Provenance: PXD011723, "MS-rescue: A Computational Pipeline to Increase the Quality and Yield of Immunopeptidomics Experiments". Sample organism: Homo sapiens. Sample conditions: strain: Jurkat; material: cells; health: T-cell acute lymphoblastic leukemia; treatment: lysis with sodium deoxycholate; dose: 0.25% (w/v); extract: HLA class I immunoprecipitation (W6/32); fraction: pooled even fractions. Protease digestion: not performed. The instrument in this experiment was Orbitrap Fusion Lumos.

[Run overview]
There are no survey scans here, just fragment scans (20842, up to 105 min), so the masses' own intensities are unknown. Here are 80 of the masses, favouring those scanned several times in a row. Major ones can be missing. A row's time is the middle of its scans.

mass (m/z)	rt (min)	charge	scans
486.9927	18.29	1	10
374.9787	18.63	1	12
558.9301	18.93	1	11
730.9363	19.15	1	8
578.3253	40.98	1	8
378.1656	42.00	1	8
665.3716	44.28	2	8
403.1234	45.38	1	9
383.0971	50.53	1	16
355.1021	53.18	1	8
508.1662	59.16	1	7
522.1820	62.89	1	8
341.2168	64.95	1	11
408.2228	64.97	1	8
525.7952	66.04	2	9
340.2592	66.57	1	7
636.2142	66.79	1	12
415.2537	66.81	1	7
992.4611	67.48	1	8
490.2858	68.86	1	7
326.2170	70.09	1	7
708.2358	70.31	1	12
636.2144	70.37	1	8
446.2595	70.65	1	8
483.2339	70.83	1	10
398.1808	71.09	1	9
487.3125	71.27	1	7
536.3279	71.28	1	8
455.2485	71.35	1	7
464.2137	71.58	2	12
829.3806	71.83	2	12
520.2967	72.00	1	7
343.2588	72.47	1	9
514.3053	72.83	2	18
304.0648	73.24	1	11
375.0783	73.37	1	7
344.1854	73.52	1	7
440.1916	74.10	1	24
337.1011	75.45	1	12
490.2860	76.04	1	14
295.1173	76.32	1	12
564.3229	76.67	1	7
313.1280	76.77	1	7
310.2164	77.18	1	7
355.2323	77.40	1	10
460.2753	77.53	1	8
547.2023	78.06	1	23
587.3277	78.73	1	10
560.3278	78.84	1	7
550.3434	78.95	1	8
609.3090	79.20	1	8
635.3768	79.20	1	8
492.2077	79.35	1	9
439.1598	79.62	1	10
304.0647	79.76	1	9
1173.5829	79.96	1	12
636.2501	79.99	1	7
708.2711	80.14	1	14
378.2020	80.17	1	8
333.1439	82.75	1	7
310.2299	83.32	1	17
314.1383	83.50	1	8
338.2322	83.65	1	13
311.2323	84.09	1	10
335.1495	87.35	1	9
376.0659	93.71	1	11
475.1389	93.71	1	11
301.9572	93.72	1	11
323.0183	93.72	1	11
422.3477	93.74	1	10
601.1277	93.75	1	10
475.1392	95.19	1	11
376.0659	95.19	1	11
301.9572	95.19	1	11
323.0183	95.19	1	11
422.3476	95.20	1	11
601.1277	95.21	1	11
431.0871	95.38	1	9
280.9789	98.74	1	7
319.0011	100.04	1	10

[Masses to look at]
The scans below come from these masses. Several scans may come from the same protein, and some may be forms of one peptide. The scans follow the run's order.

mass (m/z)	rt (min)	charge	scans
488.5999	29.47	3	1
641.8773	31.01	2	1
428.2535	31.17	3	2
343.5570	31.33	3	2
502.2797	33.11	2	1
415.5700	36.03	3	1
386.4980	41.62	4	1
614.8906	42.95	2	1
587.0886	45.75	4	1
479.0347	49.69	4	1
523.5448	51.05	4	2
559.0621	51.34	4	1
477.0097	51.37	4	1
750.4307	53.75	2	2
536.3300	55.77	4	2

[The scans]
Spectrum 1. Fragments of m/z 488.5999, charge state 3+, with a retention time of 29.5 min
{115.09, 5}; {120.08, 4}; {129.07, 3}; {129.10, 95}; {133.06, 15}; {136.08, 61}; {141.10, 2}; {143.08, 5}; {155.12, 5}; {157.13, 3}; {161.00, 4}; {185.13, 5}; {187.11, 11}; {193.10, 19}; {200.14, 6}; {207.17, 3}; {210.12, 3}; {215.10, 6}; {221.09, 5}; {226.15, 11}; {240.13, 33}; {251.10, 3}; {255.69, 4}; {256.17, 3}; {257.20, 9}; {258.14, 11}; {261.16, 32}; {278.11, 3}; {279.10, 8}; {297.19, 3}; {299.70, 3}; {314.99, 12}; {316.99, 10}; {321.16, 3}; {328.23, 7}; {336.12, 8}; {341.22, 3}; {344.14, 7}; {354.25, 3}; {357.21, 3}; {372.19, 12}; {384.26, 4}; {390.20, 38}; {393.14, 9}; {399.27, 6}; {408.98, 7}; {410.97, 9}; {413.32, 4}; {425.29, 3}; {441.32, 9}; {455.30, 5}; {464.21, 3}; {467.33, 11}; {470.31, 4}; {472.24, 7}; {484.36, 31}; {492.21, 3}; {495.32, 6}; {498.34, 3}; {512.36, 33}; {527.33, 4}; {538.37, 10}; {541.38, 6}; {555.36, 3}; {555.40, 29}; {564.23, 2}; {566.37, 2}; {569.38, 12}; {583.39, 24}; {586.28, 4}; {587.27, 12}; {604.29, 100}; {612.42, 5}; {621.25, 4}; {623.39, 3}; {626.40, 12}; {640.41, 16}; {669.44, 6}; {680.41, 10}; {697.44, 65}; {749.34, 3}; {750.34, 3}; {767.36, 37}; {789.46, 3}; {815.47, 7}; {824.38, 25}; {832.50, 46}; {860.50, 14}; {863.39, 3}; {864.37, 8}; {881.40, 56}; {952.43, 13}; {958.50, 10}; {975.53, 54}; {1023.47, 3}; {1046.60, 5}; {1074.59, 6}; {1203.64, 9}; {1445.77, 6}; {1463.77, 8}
Possible peptides:
1. KKALAAGGYDVEKN (confident)
From: Histone H1.5 (H1-5, P16401)
Marked peaks: int AA-CO at 115.09, int AG at 129.07, b2++ at 129.10, y1+ at 133.06, Y immonium at 136.08, int AA at 143.08, int AL-CO at 157.13, int AL at 185.13, int DV-CO at 187.11, int GY-CO at 193.10, int KA at 200.14, int DV at 215.10, int GY at 221.09, int EK-H2O at 240.13, int YD-CO at 251.10, int ALA at 256.17, b2+ at 257.20, int EK at 258.14, y2+ at 261.16, int GGY at 278.11, int YD at 279.10, b3+ at 328.23, int GYD at 336.12, int DVE at 344.14, int VEK at 357.21, y3-H2O+ at 372.19, int KALA at 384.26, y3+ at 390.20, int GGYD at 393.14, a4+ at 413.32, b4+ at 441.32, y4-NH3+ at 472.24, a5+ at 484.36, b5+ at 512.36, a6+ at 555.40, b6-NH3+ at 566.37, b6+ at 583.39, y5-H2O+ at 586.28, y5-NH3+ at 587.27, y5+ at 604.29, a7+ at 612.42, b7-NH3+ at 623.39, b7+ at 640.41, a8+ at 669.44, b8-NH3+ at 680.41, b8+ at 697.44, y6-H2O+ at 749.34, y6-NH3+ at 750.34, y6+ at 767.36, y7+ at 824.38, a9+ at 832.50, b9+ at 860.50, y8-H2O+ at 863.39, y8-NH3+ at 864.37, y8+ at 881.40, y9+ at 952.43, b10-NH3+ at 958.50, b10+ at 975.53, y10+ at 1023.47, a11+ at 1046.60, b11+ at 1074.59, b12+ at 1203.64, prec+ at 1463.77

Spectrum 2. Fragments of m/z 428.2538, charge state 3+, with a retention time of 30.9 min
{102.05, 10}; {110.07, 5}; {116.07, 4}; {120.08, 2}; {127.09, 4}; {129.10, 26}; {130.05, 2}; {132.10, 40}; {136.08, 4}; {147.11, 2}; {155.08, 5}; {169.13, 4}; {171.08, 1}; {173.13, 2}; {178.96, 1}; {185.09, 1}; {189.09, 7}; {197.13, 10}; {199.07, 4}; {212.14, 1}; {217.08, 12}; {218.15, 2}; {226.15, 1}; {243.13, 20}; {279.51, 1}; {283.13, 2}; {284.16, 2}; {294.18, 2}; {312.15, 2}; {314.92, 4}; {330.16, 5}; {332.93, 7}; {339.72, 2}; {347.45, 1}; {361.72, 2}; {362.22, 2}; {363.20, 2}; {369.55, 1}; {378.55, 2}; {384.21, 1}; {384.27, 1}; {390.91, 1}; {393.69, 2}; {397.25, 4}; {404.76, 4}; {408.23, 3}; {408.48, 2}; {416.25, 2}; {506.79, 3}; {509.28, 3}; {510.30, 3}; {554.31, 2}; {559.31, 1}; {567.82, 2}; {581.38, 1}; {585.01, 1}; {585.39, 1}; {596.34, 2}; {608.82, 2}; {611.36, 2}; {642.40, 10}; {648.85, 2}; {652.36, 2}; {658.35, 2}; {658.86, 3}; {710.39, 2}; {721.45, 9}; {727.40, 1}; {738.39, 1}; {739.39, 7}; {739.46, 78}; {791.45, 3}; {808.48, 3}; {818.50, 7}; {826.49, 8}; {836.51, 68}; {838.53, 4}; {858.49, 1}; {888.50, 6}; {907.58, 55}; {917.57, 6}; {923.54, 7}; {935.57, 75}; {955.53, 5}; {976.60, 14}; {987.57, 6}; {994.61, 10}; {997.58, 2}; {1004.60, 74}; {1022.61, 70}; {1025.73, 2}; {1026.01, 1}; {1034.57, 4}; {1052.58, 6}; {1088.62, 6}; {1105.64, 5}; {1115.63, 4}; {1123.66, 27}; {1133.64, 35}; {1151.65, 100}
Possible peptides:
1. KRKATGPPVSEL (confident)
From: Histone H1.5 (H1-5, P16401)
Marked peaks: E immonium at 102.05, int GP-CO at 127.09, y1+ at 132.10, int GP at 155.08, int PV-CO at 169.13, int SE-CO at 189.09, int PV at 197.13, int SE-H2O at 199.07, int SE at 217.08, y2-H2O+ at 243.13, int PVS at 284.16, int PPV at 294.18, y3-H2O+ at 330.16, b7-NH3++ at 361.72, b5+ at 585.39, b6+ at 642.40, b7-H2O+ at 721.45, b7+ at 739.46, b8-H2O+ at 818.50, b8+ at 836.51, a9+ at 907.58, b9-H2O+ at 917.57, b9+ at 935.57, a10+ at 994.61, b10-H2O+ at 1004.60, b10+ at 1022.61, a11+ at 1123.66, b11-H2O+ at 1133.64, b11+ at 1151.65

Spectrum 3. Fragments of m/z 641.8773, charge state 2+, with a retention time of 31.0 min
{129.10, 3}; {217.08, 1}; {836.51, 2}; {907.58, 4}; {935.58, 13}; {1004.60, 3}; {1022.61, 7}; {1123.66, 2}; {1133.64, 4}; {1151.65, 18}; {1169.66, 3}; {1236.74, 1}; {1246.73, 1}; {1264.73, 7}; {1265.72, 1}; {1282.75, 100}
Same neutral mass as scan 2, at another charge and at about the same time. Shared peaks include scan 2's b8+, b9+, b10+ and b11+.
Possible peptides:
1. KRKATGPPVSEL (fairly confident)
From: Histone H1.5 (H1-5, P16401)
Marked peaks: b8+ at 836.51, a9+ at 907.58, b9+ at 935.58, b10-H2O+ at 1004.60, b10+ at 1022.61, a11+ at 1123.66, b11-H2O+ at 1133.64, b11+ at 1151.65, prec+ at 1282.75

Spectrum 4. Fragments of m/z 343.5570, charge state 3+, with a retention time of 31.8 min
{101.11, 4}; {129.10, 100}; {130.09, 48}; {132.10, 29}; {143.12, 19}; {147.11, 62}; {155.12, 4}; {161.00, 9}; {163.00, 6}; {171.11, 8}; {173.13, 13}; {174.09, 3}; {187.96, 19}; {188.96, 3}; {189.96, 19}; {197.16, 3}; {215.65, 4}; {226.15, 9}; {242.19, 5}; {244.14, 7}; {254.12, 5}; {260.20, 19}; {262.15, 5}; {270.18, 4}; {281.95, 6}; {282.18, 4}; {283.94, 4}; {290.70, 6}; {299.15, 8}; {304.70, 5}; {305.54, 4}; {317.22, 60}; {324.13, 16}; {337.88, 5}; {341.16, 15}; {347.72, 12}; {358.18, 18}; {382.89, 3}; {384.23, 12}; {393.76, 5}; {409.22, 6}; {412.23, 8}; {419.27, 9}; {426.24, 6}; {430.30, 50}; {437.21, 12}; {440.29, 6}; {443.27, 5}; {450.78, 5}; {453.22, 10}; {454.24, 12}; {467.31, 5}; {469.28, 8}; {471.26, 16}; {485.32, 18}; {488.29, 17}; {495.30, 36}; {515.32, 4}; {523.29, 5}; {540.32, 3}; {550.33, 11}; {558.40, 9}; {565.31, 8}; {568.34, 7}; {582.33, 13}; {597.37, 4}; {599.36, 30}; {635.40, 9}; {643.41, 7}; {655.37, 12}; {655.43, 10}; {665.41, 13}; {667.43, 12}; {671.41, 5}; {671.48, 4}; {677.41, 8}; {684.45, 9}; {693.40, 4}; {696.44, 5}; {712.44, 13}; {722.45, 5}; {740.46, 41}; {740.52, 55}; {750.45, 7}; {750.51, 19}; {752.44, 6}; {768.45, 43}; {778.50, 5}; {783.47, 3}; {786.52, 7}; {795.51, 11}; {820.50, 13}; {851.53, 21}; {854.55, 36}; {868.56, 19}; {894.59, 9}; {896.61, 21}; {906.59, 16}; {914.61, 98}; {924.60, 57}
Possible peptides:
1. NSRIKLGLK (tentative)
2. NSRIKLGIK (tentative)
These differ only by I and L, which have the same mass.
From: Histone H1.5 (H1-5, P16401) (or a close relative)
Marked peaks under the best match: K immonium at 101.11, y1-H2O+ at 129.10, y1-NH3+ at 130.09, y1+ at 147.11, a2+ at 174.09, y4++ at 215.65, y2-H2O+ at 242.19, y2+ at 260.20, y8+++ at 305.54, y3+ at 317.22, prec-NH3+++ at 337.88, b3-NH3+ at 341.16, b6-H2O++ at 347.72, b3+ at 358.18, y4+ at 430.30, a4+ at 443.27, b4-NH3+ at 454.24, b4+ at 471.26, int SRIK at 485.32, y5+ at 558.40, b5-NH3+ at 582.33, b5+ at 599.36, y6+ at 671.48, a6+ at 684.45, b6+ at 712.44, b7-NH3+ at 752.44, y8-H2O+ at 896.61, y8+ at 914.61

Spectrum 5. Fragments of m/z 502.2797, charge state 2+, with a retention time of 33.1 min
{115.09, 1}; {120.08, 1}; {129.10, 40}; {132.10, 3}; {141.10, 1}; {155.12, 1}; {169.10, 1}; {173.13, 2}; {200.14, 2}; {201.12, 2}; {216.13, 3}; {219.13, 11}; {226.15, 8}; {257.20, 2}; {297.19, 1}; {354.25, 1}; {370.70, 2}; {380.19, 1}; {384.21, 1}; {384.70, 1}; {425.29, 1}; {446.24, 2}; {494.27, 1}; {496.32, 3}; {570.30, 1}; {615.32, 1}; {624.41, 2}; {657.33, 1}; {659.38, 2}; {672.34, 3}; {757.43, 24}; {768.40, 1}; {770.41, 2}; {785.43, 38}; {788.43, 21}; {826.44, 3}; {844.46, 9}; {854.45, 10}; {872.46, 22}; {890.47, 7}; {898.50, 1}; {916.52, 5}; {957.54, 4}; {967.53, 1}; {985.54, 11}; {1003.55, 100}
Possible peptides:
1. SKERNGLSL (confident)
From: Histone H1.5 (H1-5, P16401)
Marked peaks: y1+ at 132.10, y2-H2O+ at 201.12, b2+ at 216.13, y2+ at 219.13, b7-H2O++ at 384.21, b7-NH3++ at 384.70, b5+ at 615.32, y6+ at 659.38, b6+ at 672.34, a7+ at 757.43, b7-NH3+ at 768.40, y7-H2O+ at 770.41, b7+ at 785.43, y7+ at 788.43, a8+ at 844.46, b8-H2O+ at 854.45, b8+ at 872.46, y8-H2O+ at 898.50, y8+ at 916.52, prec+ at 1003.55

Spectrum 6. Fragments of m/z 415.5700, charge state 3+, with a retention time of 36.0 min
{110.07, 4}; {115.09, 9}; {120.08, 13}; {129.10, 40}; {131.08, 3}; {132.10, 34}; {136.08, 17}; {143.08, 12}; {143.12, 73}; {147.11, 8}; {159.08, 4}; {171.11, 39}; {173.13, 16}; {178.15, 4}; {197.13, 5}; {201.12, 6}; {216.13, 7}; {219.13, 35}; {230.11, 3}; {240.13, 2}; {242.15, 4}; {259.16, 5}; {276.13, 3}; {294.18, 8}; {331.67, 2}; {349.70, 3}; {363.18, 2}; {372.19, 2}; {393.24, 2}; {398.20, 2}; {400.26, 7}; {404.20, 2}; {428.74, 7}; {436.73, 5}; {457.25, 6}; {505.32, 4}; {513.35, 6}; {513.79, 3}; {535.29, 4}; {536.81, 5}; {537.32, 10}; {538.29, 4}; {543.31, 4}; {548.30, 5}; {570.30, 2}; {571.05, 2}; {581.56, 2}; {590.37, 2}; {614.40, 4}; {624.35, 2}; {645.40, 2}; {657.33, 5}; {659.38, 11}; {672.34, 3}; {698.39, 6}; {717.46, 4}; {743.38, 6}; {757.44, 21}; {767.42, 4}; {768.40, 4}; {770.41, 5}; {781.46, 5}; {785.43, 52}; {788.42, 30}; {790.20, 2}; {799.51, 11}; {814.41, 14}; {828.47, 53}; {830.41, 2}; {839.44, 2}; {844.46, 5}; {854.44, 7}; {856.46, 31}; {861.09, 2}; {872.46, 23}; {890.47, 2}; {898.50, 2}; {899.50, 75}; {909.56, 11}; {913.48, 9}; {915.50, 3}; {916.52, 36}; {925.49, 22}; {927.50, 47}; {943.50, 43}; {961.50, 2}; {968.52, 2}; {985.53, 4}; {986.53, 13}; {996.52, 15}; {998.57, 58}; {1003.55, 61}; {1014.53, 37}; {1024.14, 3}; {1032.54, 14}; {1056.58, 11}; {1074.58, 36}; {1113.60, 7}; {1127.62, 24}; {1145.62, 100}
Compared with scan 5, the neutral mass is about 241.14 Da heavier. Shared peaks include that scan's y1+, y2+, y6+, y7+ and y8+. Shifted by that mass: scan 5's b5+ to 856.46 (b8+ here), b6+ to 913.48 (b9+ here), b8+ to 1113.60 (b11+ here).
Possible peptides:
1. VAASKERNGLSL (confident)
From: Histone H1.5 (H1-5, P16401)
Marked peaks: int AA-CO at 115.09, int AS-CO at 131.08, y1+ at 132.10, int AA at 143.08, a2+ at 143.12, int AS at 159.08, b2+ at 171.11, y2-H2O+ at 201.12, int SK at 216.13, y2+ at 219.13, int AAS at 230.11, b3+ at 242.15, int NGLS at 372.19, b8++ at 428.74, b9++ at 457.25, b10++ at 513.79, b11-H2O++ at 548.30, y6+ at 659.38, y7-H2O+ at 770.41, y7+ at 788.42, a8+ at 828.47, b8-NH3+ at 839.44, b8+ at 856.46, y8-H2O+ at 898.50, b9+ at 913.48, y8+ at 916.52, y9-NH3+ at 986.53, y9+ at 1003.55, y10-H2O+ at 1056.58, y10+ at 1074.58, b11+ at 1113.60, y11-H2O+ at 1127.62, y11+ at 1145.62

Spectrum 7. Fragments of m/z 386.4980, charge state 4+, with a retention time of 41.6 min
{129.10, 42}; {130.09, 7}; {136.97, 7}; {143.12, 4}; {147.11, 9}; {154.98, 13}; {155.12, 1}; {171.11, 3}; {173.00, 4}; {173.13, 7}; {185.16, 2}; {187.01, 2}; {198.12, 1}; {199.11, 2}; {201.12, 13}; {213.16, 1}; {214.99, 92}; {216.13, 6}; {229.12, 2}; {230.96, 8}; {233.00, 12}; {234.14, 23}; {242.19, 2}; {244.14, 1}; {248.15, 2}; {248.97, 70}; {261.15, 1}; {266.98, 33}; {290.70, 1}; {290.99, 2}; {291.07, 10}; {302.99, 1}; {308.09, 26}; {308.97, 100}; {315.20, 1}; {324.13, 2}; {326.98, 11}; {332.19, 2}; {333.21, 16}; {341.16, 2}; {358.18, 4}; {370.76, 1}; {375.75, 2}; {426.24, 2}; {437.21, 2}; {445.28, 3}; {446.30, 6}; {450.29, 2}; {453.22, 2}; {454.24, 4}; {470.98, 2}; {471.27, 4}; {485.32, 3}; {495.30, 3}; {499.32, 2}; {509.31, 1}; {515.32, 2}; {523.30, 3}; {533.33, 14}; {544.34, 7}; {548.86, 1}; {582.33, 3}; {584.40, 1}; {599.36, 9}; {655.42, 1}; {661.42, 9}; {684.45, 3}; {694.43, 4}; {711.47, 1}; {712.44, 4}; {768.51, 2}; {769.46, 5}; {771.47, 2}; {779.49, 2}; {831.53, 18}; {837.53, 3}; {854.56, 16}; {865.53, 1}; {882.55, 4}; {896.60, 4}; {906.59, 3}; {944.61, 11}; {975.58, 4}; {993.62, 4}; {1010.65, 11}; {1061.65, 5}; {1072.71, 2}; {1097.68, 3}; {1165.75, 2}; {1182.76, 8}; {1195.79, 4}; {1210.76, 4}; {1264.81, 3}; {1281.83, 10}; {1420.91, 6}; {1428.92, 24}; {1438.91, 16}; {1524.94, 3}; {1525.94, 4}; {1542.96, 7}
Possible peptides:
1. NSRIKLGLKSLVSK (tentative)
2. NSRIKLGIKSLVSK (tentative)
These differ only by I and L, which have the same mass.
From: Histone H1.5 (H1-5, P16401) (or a close relative)
Marked peaks under the best match: y1-H2O+ at 129.10, y1-NH3+ at 130.09, y1+ at 147.11, y2-H2O+ at 216.13, y2+ at 234.14, y3-H2O+ at 315.20, y3+ at 333.21, b3-NH3+ at 341.16, b3+ at 358.18, y4+ at 446.30, b4-NH3+ at 454.24, b4+ at 471.27, int SRIK at 485.32, y5-H2O+ at 515.32, y5+ at 533.33, b5-NH3+ at 582.33, b5+ at 599.36, b12++ at 655.42, y6+ at 661.42, a6+ at 684.45, b6-H2O+ at 694.43, b6+ at 712.44, y8+ at 831.53, a8+ at 854.56, b8-NH3+ at 865.53, b8+ at 882.55, y9+ at 944.61, b9-NH3+ at 993.62, b9+ at 1010.65, y10+ at 1072.71, b10+ at 1097.68, a11+ at 1182.76, b11+ at 1210.76, y13+ at 1428.92, prec+ at 1542.96

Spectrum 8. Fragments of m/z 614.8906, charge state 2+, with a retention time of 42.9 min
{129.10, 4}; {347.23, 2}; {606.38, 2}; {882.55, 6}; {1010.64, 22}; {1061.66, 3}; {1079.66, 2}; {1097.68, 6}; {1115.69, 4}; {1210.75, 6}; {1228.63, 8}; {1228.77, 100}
Possible peptides:
1. NSRIKLGLKSL (tentative)
2. NSRIKLGIKSL (tentative)
These differ only by I and L, which have the same mass.
From: Histone H1.5 (H1-5, P16401) (or a close relative)
Marked peaks under the best match: y3+ at 347.23, prec-NH3++ at 606.38, b8+ at 882.55, b9+ at 1010.64, b10-H2O+ at 1079.66, b10+ at 1097.68, prec+ at 1228.77

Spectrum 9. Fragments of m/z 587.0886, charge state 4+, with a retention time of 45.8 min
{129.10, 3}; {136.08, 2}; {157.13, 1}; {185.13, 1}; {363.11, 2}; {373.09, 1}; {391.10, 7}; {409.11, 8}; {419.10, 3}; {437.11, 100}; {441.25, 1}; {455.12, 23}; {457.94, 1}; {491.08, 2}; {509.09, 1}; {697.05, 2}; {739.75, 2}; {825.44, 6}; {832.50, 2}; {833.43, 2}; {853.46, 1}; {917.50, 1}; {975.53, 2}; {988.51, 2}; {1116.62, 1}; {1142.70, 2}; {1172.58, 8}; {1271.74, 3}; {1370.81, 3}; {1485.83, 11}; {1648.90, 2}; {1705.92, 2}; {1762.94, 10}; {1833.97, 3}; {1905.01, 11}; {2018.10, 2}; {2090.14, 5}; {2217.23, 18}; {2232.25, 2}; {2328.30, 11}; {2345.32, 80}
Compared with scan 1, this peptide measures about 881.55 Da heavier. Shared peaks include scan 1's b2++ and b10+. Shifted by that mass: that scan's y2+ to 1142.70 (y10+ here), y3+ to 1271.74 (y11+ here), y5+ to 1485.83 (y13+ here), y6+ to 1648.90 (y14+ here), y7+ to 1705.92 (y15+ here).
Possible peptides:
1. KKALAAGGYDVEKNNSRIKLGL (confident)
From: Histone H1.5 (H1-5, P16401)
Marked peaks: b2++ at 129.10, Y immonium at 136.08, y20+++ at 697.05, y21+++ at 739.75, y15++ at 853.46, y17++ at 917.50, b10+ at 975.53, y10+ at 1142.70, y11+ at 1271.74, y12+ at 1370.81, y13+ at 1485.83, y14+ at 1648.90, y15+ at 1705.92, y16+ at 1762.94, y17+ at 1833.97, y18+ at 1905.01, y19+ at 2018.10, y21+ at 2217.23, prec+ at 2345.32

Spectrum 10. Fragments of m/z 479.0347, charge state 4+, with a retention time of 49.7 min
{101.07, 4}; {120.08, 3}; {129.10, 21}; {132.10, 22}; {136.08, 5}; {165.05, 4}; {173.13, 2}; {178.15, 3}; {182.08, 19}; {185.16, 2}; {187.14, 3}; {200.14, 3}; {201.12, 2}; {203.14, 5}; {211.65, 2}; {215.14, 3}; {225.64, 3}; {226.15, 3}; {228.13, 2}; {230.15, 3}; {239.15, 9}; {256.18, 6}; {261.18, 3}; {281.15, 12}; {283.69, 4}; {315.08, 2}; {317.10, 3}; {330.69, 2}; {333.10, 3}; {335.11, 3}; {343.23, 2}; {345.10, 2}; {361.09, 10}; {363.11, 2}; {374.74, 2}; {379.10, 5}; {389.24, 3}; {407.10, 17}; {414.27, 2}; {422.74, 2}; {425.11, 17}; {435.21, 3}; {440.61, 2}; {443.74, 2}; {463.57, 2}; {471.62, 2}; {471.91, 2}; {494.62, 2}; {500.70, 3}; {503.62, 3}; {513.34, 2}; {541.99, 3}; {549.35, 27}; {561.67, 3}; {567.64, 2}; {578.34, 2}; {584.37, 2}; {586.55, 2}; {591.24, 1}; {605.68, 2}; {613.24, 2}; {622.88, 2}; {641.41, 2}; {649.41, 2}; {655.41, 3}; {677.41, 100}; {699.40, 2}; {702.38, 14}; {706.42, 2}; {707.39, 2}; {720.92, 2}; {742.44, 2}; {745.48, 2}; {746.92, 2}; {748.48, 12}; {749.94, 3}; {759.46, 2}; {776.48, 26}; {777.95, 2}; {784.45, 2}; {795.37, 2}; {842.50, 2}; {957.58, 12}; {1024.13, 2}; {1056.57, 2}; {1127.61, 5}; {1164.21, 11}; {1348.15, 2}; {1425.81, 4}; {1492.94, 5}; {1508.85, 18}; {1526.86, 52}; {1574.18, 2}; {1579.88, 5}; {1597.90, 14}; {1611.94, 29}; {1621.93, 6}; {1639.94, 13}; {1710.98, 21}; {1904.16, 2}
Possible peptides:
1. ITKAVAASKERNGLSLAAL (confident)
From: Histone H1.5 (H1-5, P16401)
Marked peaks: y1+ at 132.10, a2+ at 187.14, y2+ at 203.14, b2+ at 215.14, b6-H2O++ at 283.69, b3+ at 343.23, b4+ at 414.27, b5+ at 513.34, b11++ at 578.34, b6+ at 584.37, b7+ at 655.41, b8+ at 742.44, b15-H2O+ at 1508.85, b15+ at 1526.86, a16+ at 1611.94, b16-H2O+ at 1621.93, b16+ at 1639.94, b17+ at 1710.98

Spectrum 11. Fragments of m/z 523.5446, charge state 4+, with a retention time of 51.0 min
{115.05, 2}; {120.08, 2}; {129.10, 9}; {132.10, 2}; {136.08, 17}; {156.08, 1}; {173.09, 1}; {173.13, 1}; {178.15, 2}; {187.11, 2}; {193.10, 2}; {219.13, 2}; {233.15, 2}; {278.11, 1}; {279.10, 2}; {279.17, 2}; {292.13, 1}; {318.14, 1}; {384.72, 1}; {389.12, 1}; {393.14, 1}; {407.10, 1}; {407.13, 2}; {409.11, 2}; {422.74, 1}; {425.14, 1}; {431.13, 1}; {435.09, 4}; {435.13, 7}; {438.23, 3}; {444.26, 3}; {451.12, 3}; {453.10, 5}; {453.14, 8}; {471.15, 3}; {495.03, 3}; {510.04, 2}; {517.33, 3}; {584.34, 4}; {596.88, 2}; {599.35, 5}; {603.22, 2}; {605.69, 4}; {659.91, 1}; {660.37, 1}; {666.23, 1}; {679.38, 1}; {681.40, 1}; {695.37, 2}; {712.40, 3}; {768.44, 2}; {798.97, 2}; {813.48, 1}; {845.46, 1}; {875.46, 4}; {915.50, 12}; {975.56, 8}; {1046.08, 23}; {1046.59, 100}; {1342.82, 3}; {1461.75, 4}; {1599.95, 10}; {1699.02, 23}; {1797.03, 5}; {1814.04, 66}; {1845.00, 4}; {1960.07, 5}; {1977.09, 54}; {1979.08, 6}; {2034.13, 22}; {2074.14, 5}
Possible peptides:
1. GGYDVEKNNSRIKLGLKSL (confident)
From: Histone H1.5 (H1-5, P16401)
Marked peaks: b2+ at 115.05, y1+ at 132.10, Y immonium at 136.08, y2+ at 219.13, b3+ at 278.11, int YD at 279.10, b4+ at 393.14, y17++++ at 495.03, y5+ at 517.33, prec++ at 1046.08, y12+ at 1342.82, b13+ at 1461.75, y14+ at 1599.95, y15+ at 1699.02, y16-NH3+ at 1797.03, y16+ at 1814.04, b18+ at 1960.07, y17+ at 1977.09, y18+ at 2034.13

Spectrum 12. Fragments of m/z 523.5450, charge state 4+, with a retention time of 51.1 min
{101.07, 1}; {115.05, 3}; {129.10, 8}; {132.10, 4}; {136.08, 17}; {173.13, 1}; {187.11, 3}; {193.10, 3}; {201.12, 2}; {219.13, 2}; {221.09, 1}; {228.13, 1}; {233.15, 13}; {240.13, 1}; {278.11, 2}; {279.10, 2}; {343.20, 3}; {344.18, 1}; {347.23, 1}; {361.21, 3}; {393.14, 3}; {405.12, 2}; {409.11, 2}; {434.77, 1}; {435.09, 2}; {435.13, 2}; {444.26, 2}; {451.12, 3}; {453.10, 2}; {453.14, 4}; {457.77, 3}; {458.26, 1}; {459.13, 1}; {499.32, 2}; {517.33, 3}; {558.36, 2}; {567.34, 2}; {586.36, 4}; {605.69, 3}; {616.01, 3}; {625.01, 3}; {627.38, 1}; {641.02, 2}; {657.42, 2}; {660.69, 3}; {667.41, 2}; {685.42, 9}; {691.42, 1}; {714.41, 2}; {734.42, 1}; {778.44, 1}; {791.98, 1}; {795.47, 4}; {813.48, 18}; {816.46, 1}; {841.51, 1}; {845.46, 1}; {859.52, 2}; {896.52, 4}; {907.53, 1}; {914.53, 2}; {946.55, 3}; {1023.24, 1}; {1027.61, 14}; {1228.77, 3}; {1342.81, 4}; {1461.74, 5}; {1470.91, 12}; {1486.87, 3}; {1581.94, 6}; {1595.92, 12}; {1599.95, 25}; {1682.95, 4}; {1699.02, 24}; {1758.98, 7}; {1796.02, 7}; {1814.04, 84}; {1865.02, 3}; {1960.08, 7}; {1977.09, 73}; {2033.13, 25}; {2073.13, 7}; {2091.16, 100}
The same precursor as scan 11 and at about the same time. Recurring here: that scan's y1+, y2+, y5+, y12+, y14+, y15+, y16+ and y17+.
Possible peptides:
1. GGYDVEKNNSRIKLGLKSL (confident)
From: Histone H1.5 (H1-5, P16401)
Marked peaks: b2+ at 115.05, y1+ at 132.10, Y immonium at 136.08, int GY-CO at 193.10, y2-H2O+ at 201.12, y2+ at 219.13, int GY at 221.09, b3+ at 278.11, int YD at 279.10, y3+ at 347.23, b4+ at 393.14, y5-H2O+ at 499.32, y5+ at 517.33, b17+++ at 625.01, y14-NH3++ at 791.98, y15-NH3++ at 841.51, y16++ at 907.53, y11+ at 1228.77, y12+ at 1342.81, b13+ at 1461.74, y13+ at 1470.91, y14-H2O+ at 1581.94, y14+ at 1599.95, y15+ at 1699.02, y16-H2O+ at 1796.02, y16+ at 1814.04, b18+ at 1960.08, y17+ at 1977.09, prec+ at 2091.16

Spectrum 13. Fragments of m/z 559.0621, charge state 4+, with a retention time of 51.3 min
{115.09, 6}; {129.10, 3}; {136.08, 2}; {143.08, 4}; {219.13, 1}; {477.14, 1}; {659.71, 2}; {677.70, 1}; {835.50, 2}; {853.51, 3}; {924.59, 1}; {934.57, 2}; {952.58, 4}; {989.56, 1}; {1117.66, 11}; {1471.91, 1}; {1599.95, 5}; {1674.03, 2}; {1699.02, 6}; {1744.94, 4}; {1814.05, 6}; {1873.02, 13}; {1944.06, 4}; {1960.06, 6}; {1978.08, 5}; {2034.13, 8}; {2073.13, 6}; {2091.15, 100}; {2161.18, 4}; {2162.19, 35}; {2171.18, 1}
Against scan 12, this peptide measures about 142.07 Da heavier. The peaks in common include that scan's y2+, y14+, y15+ and y16+.
Possible peptides:
1. AAGGYDVEKNNSRIKLGLKSL (fairly confident)
From: Histone H1.5 (H1-5, P16401)
Marked peaks: a2+ at 115.09, Y immonium at 136.08, b2+ at 143.08, y2+ at 219.13, y17+++ at 659.71, y14+ at 1599.95, y15+ at 1699.02, y16+ at 1814.05, y18+ at 2034.13, y19-H2O+ at 2073.13, y19+ at 2091.15, y20+ at 2162.19

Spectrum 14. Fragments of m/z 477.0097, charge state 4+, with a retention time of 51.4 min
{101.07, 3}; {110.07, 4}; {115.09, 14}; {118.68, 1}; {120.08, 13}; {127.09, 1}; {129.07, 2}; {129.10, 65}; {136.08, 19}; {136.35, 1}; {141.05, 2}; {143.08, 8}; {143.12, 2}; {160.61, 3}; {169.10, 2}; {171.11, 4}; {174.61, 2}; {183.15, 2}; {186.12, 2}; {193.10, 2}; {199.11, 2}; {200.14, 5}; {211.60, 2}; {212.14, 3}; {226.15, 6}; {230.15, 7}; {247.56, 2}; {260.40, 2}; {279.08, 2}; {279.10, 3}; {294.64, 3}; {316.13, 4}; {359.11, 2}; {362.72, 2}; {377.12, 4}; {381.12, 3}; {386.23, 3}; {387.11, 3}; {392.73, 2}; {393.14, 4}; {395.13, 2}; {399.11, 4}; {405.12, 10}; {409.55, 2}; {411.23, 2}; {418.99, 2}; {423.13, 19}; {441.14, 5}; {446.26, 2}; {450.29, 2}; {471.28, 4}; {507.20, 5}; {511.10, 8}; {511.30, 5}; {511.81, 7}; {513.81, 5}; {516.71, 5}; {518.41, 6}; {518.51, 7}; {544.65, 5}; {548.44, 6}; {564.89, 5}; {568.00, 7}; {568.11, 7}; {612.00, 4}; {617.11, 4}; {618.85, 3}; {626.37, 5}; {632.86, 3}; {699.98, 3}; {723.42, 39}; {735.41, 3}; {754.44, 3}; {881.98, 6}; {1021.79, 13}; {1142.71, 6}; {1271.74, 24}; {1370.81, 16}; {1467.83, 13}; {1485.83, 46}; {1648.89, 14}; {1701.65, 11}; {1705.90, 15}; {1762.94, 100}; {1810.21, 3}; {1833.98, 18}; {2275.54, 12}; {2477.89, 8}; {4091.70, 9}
Compared with scan 13, this peptide measures about 328.21 Da lighter. Recurring here: scan 13's b2+. Moved by the same mass: that scan's y14+ to 1271.74 (y11+ here), y15+ to 1370.81 (y12+ here), y16+ to 1485.83 (y13+ here), y19+ to 1762.94 (y16+ here), y20+ to 1833.98 (y17+ here).
Possible peptides:
1. AAGGYDVEKNNSRIKLGL (fairly confident)
From: Histone H1.5 (H1-5, P16401)
Marked peaks: int AG-CO at 101.07, a2+ at 115.09, int AG at 129.07, Y immonium at 136.08, b2+ at 143.08, y2-H2O+ at 171.11, int YD at 279.10, int GGYD at 393.14, y17+++ at 612.00, y16++ at 881.98, y10+ at 1142.71, y11+ at 1271.74, y12+ at 1370.81, y13-H2O+ at 1467.83, y13+ at 1485.83, y14+ at 1648.89, y16+ at 1762.94, y17+ at 1833.98

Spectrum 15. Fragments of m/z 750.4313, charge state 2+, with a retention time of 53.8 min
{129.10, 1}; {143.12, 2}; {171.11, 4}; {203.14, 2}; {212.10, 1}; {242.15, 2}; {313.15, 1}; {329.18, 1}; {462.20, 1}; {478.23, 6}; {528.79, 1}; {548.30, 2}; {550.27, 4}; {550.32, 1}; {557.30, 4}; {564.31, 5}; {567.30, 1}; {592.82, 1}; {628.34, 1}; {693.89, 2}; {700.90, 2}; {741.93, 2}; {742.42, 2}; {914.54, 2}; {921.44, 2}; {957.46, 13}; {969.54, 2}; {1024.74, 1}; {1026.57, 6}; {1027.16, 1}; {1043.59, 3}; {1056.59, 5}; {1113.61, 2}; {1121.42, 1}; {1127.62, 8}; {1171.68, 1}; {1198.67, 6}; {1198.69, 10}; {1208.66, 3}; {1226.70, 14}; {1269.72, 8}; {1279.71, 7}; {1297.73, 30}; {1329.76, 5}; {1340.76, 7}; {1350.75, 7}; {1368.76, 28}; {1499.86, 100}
Relative to scan 6, the neutral mass is about 255.16 Da heavier. The peaks in common include that scan's b2+, b3+ and b11+. Shifted by that mass: that scan's y6+ to 914.54 (y9+ here), y7+ to 1043.59 (y10+ here), y8+ to 1171.68 (y11+ here), y10+ to 1329.76 (y13+ here).
Possible peptides:
1. VAASKERNGLSLAAL (confident)
From: Histone H1.5 (H1-5, P16401)
Marked peaks: a2+ at 143.12, b2+ at 171.11, y2+ at 203.14, b3+ at 242.15, b4+ at 329.18, b11-H2O++ at 548.30, b11++ at 557.30, y14++ at 700.90, prec-NH3++ at 741.93, b7+ at 742.42, y9+ at 914.54, b10+ at 1026.57, y10+ at 1043.59, b11+ at 1113.61, y11+ at 1171.68, a12+ at 1198.69, b12-H2O+ at 1208.66, b12+ at 1226.70, a13+ at 1269.72, b13-H2O+ at 1279.71, b13+ at 1297.73, y13+ at 1329.76, a14+ at 1340.76, b14-H2O+ at 1350.75, b14+ at 1368.76, prec+ at 1499.86

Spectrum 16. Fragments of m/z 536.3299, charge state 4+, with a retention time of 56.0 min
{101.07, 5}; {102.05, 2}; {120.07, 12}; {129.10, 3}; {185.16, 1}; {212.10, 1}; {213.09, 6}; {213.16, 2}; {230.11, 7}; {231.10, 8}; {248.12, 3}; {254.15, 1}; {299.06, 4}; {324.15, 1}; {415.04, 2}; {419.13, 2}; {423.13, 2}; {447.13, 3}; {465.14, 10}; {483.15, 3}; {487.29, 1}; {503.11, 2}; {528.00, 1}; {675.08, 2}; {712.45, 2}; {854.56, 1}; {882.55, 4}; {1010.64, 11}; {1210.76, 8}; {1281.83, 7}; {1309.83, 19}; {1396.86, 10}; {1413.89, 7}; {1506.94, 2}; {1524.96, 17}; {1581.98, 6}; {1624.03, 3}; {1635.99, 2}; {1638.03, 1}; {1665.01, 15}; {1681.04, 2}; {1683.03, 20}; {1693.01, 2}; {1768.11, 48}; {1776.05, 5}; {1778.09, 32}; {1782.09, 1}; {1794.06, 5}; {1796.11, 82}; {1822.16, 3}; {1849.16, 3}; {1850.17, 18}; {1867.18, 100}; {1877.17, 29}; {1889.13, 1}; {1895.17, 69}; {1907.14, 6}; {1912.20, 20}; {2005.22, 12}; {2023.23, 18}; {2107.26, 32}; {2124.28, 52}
Possible peptides:
1. NSRIKLGLKSLVSKGTLVQT (tentative)
2. NSRIKLGIKSLVSKGTLVQT (tentative)
These differ only by I and L, which have the same mass.
From: Histone H1.5 (H1-5, P16401) (or a close relative)
Marked peaks under the best match: Q immonium at 101.07, y1-H2O+ at 102.05, y1+ at 120.07, int LV-CO at 185.16, int LV at 213.16, y2-H2O+ at 230.11, y2-NH3+ at 231.10, y2+ at 248.12, b15+++ at 528.00, b19+++ at 675.08, b6+ at 712.45, a8+ at 854.56, b8+ at 882.55, b9+ at 1010.64, b11+ at 1210.76, a12+ at 1281.83, b12+ at 1309.83, b13+ at 1396.86, b14-H2O+ at 1506.94, b14+ at 1524.96, b15+ at 1581.98, b16-H2O+ at 1665.01, b16+ at 1683.03, a17+ at 1768.11, b17-H2O+ at 1778.09, b17+ at 1796.11, a18+ at 1867.18, b18-H2O+ at 1877.17, b18+ at 1895.17, b19-H2O+ at 2005.22, b19+ at 2023.23

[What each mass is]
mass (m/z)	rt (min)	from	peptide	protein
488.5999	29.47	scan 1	KKALAAGGYDVEKN	H1-5
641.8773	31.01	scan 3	KRKATGPPVSEL	H1-5
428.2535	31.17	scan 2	KRKATGPPVSEL	H1-5
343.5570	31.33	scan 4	NSRIKLGLK (I or L uncertain)	H1-5 (or a close relative)
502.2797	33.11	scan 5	SKERNGLSL	H1-5
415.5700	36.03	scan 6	VAASKERNGLSL	H1-5
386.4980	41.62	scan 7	NSRIKLGLKSLVSK (I or L uncertain)	H1-5 (or a close relative)
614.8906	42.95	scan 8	NSRIKLGLKSL (I or L uncertain)	H1-5 (or a close relative)
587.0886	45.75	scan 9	KKALAAGGYDVEKNNSRIKLGL	H1-5
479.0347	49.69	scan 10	ITKAVAASKERNGLSLAAL	H1-5
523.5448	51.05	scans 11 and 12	GGYDVEKNNSRIKLGLKSL	H1-5
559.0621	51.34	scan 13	AAGGYDVEKNNSRIKLGLKSL	H1-5
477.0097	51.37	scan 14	AAGGYDVEKNNSRIKLGL	H1-5
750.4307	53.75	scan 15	VAASKERNGLSLAAL	H1-5
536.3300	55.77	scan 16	NSRIKLGLKSLVSKGTLVQT (I or L uncertain)	H1-5 (or a close relative)

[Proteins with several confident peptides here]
- Scans 1, 2, 3, 4, 5, 6, 7, 8, 9, 10, 11, 12, 13, 14, 15 and 16: 14 peptides of Histone H1.5 (H1-5, P16401). These scans cover residues 35-99 of its 226 residues. 4 of the peptides could also come from a close relative.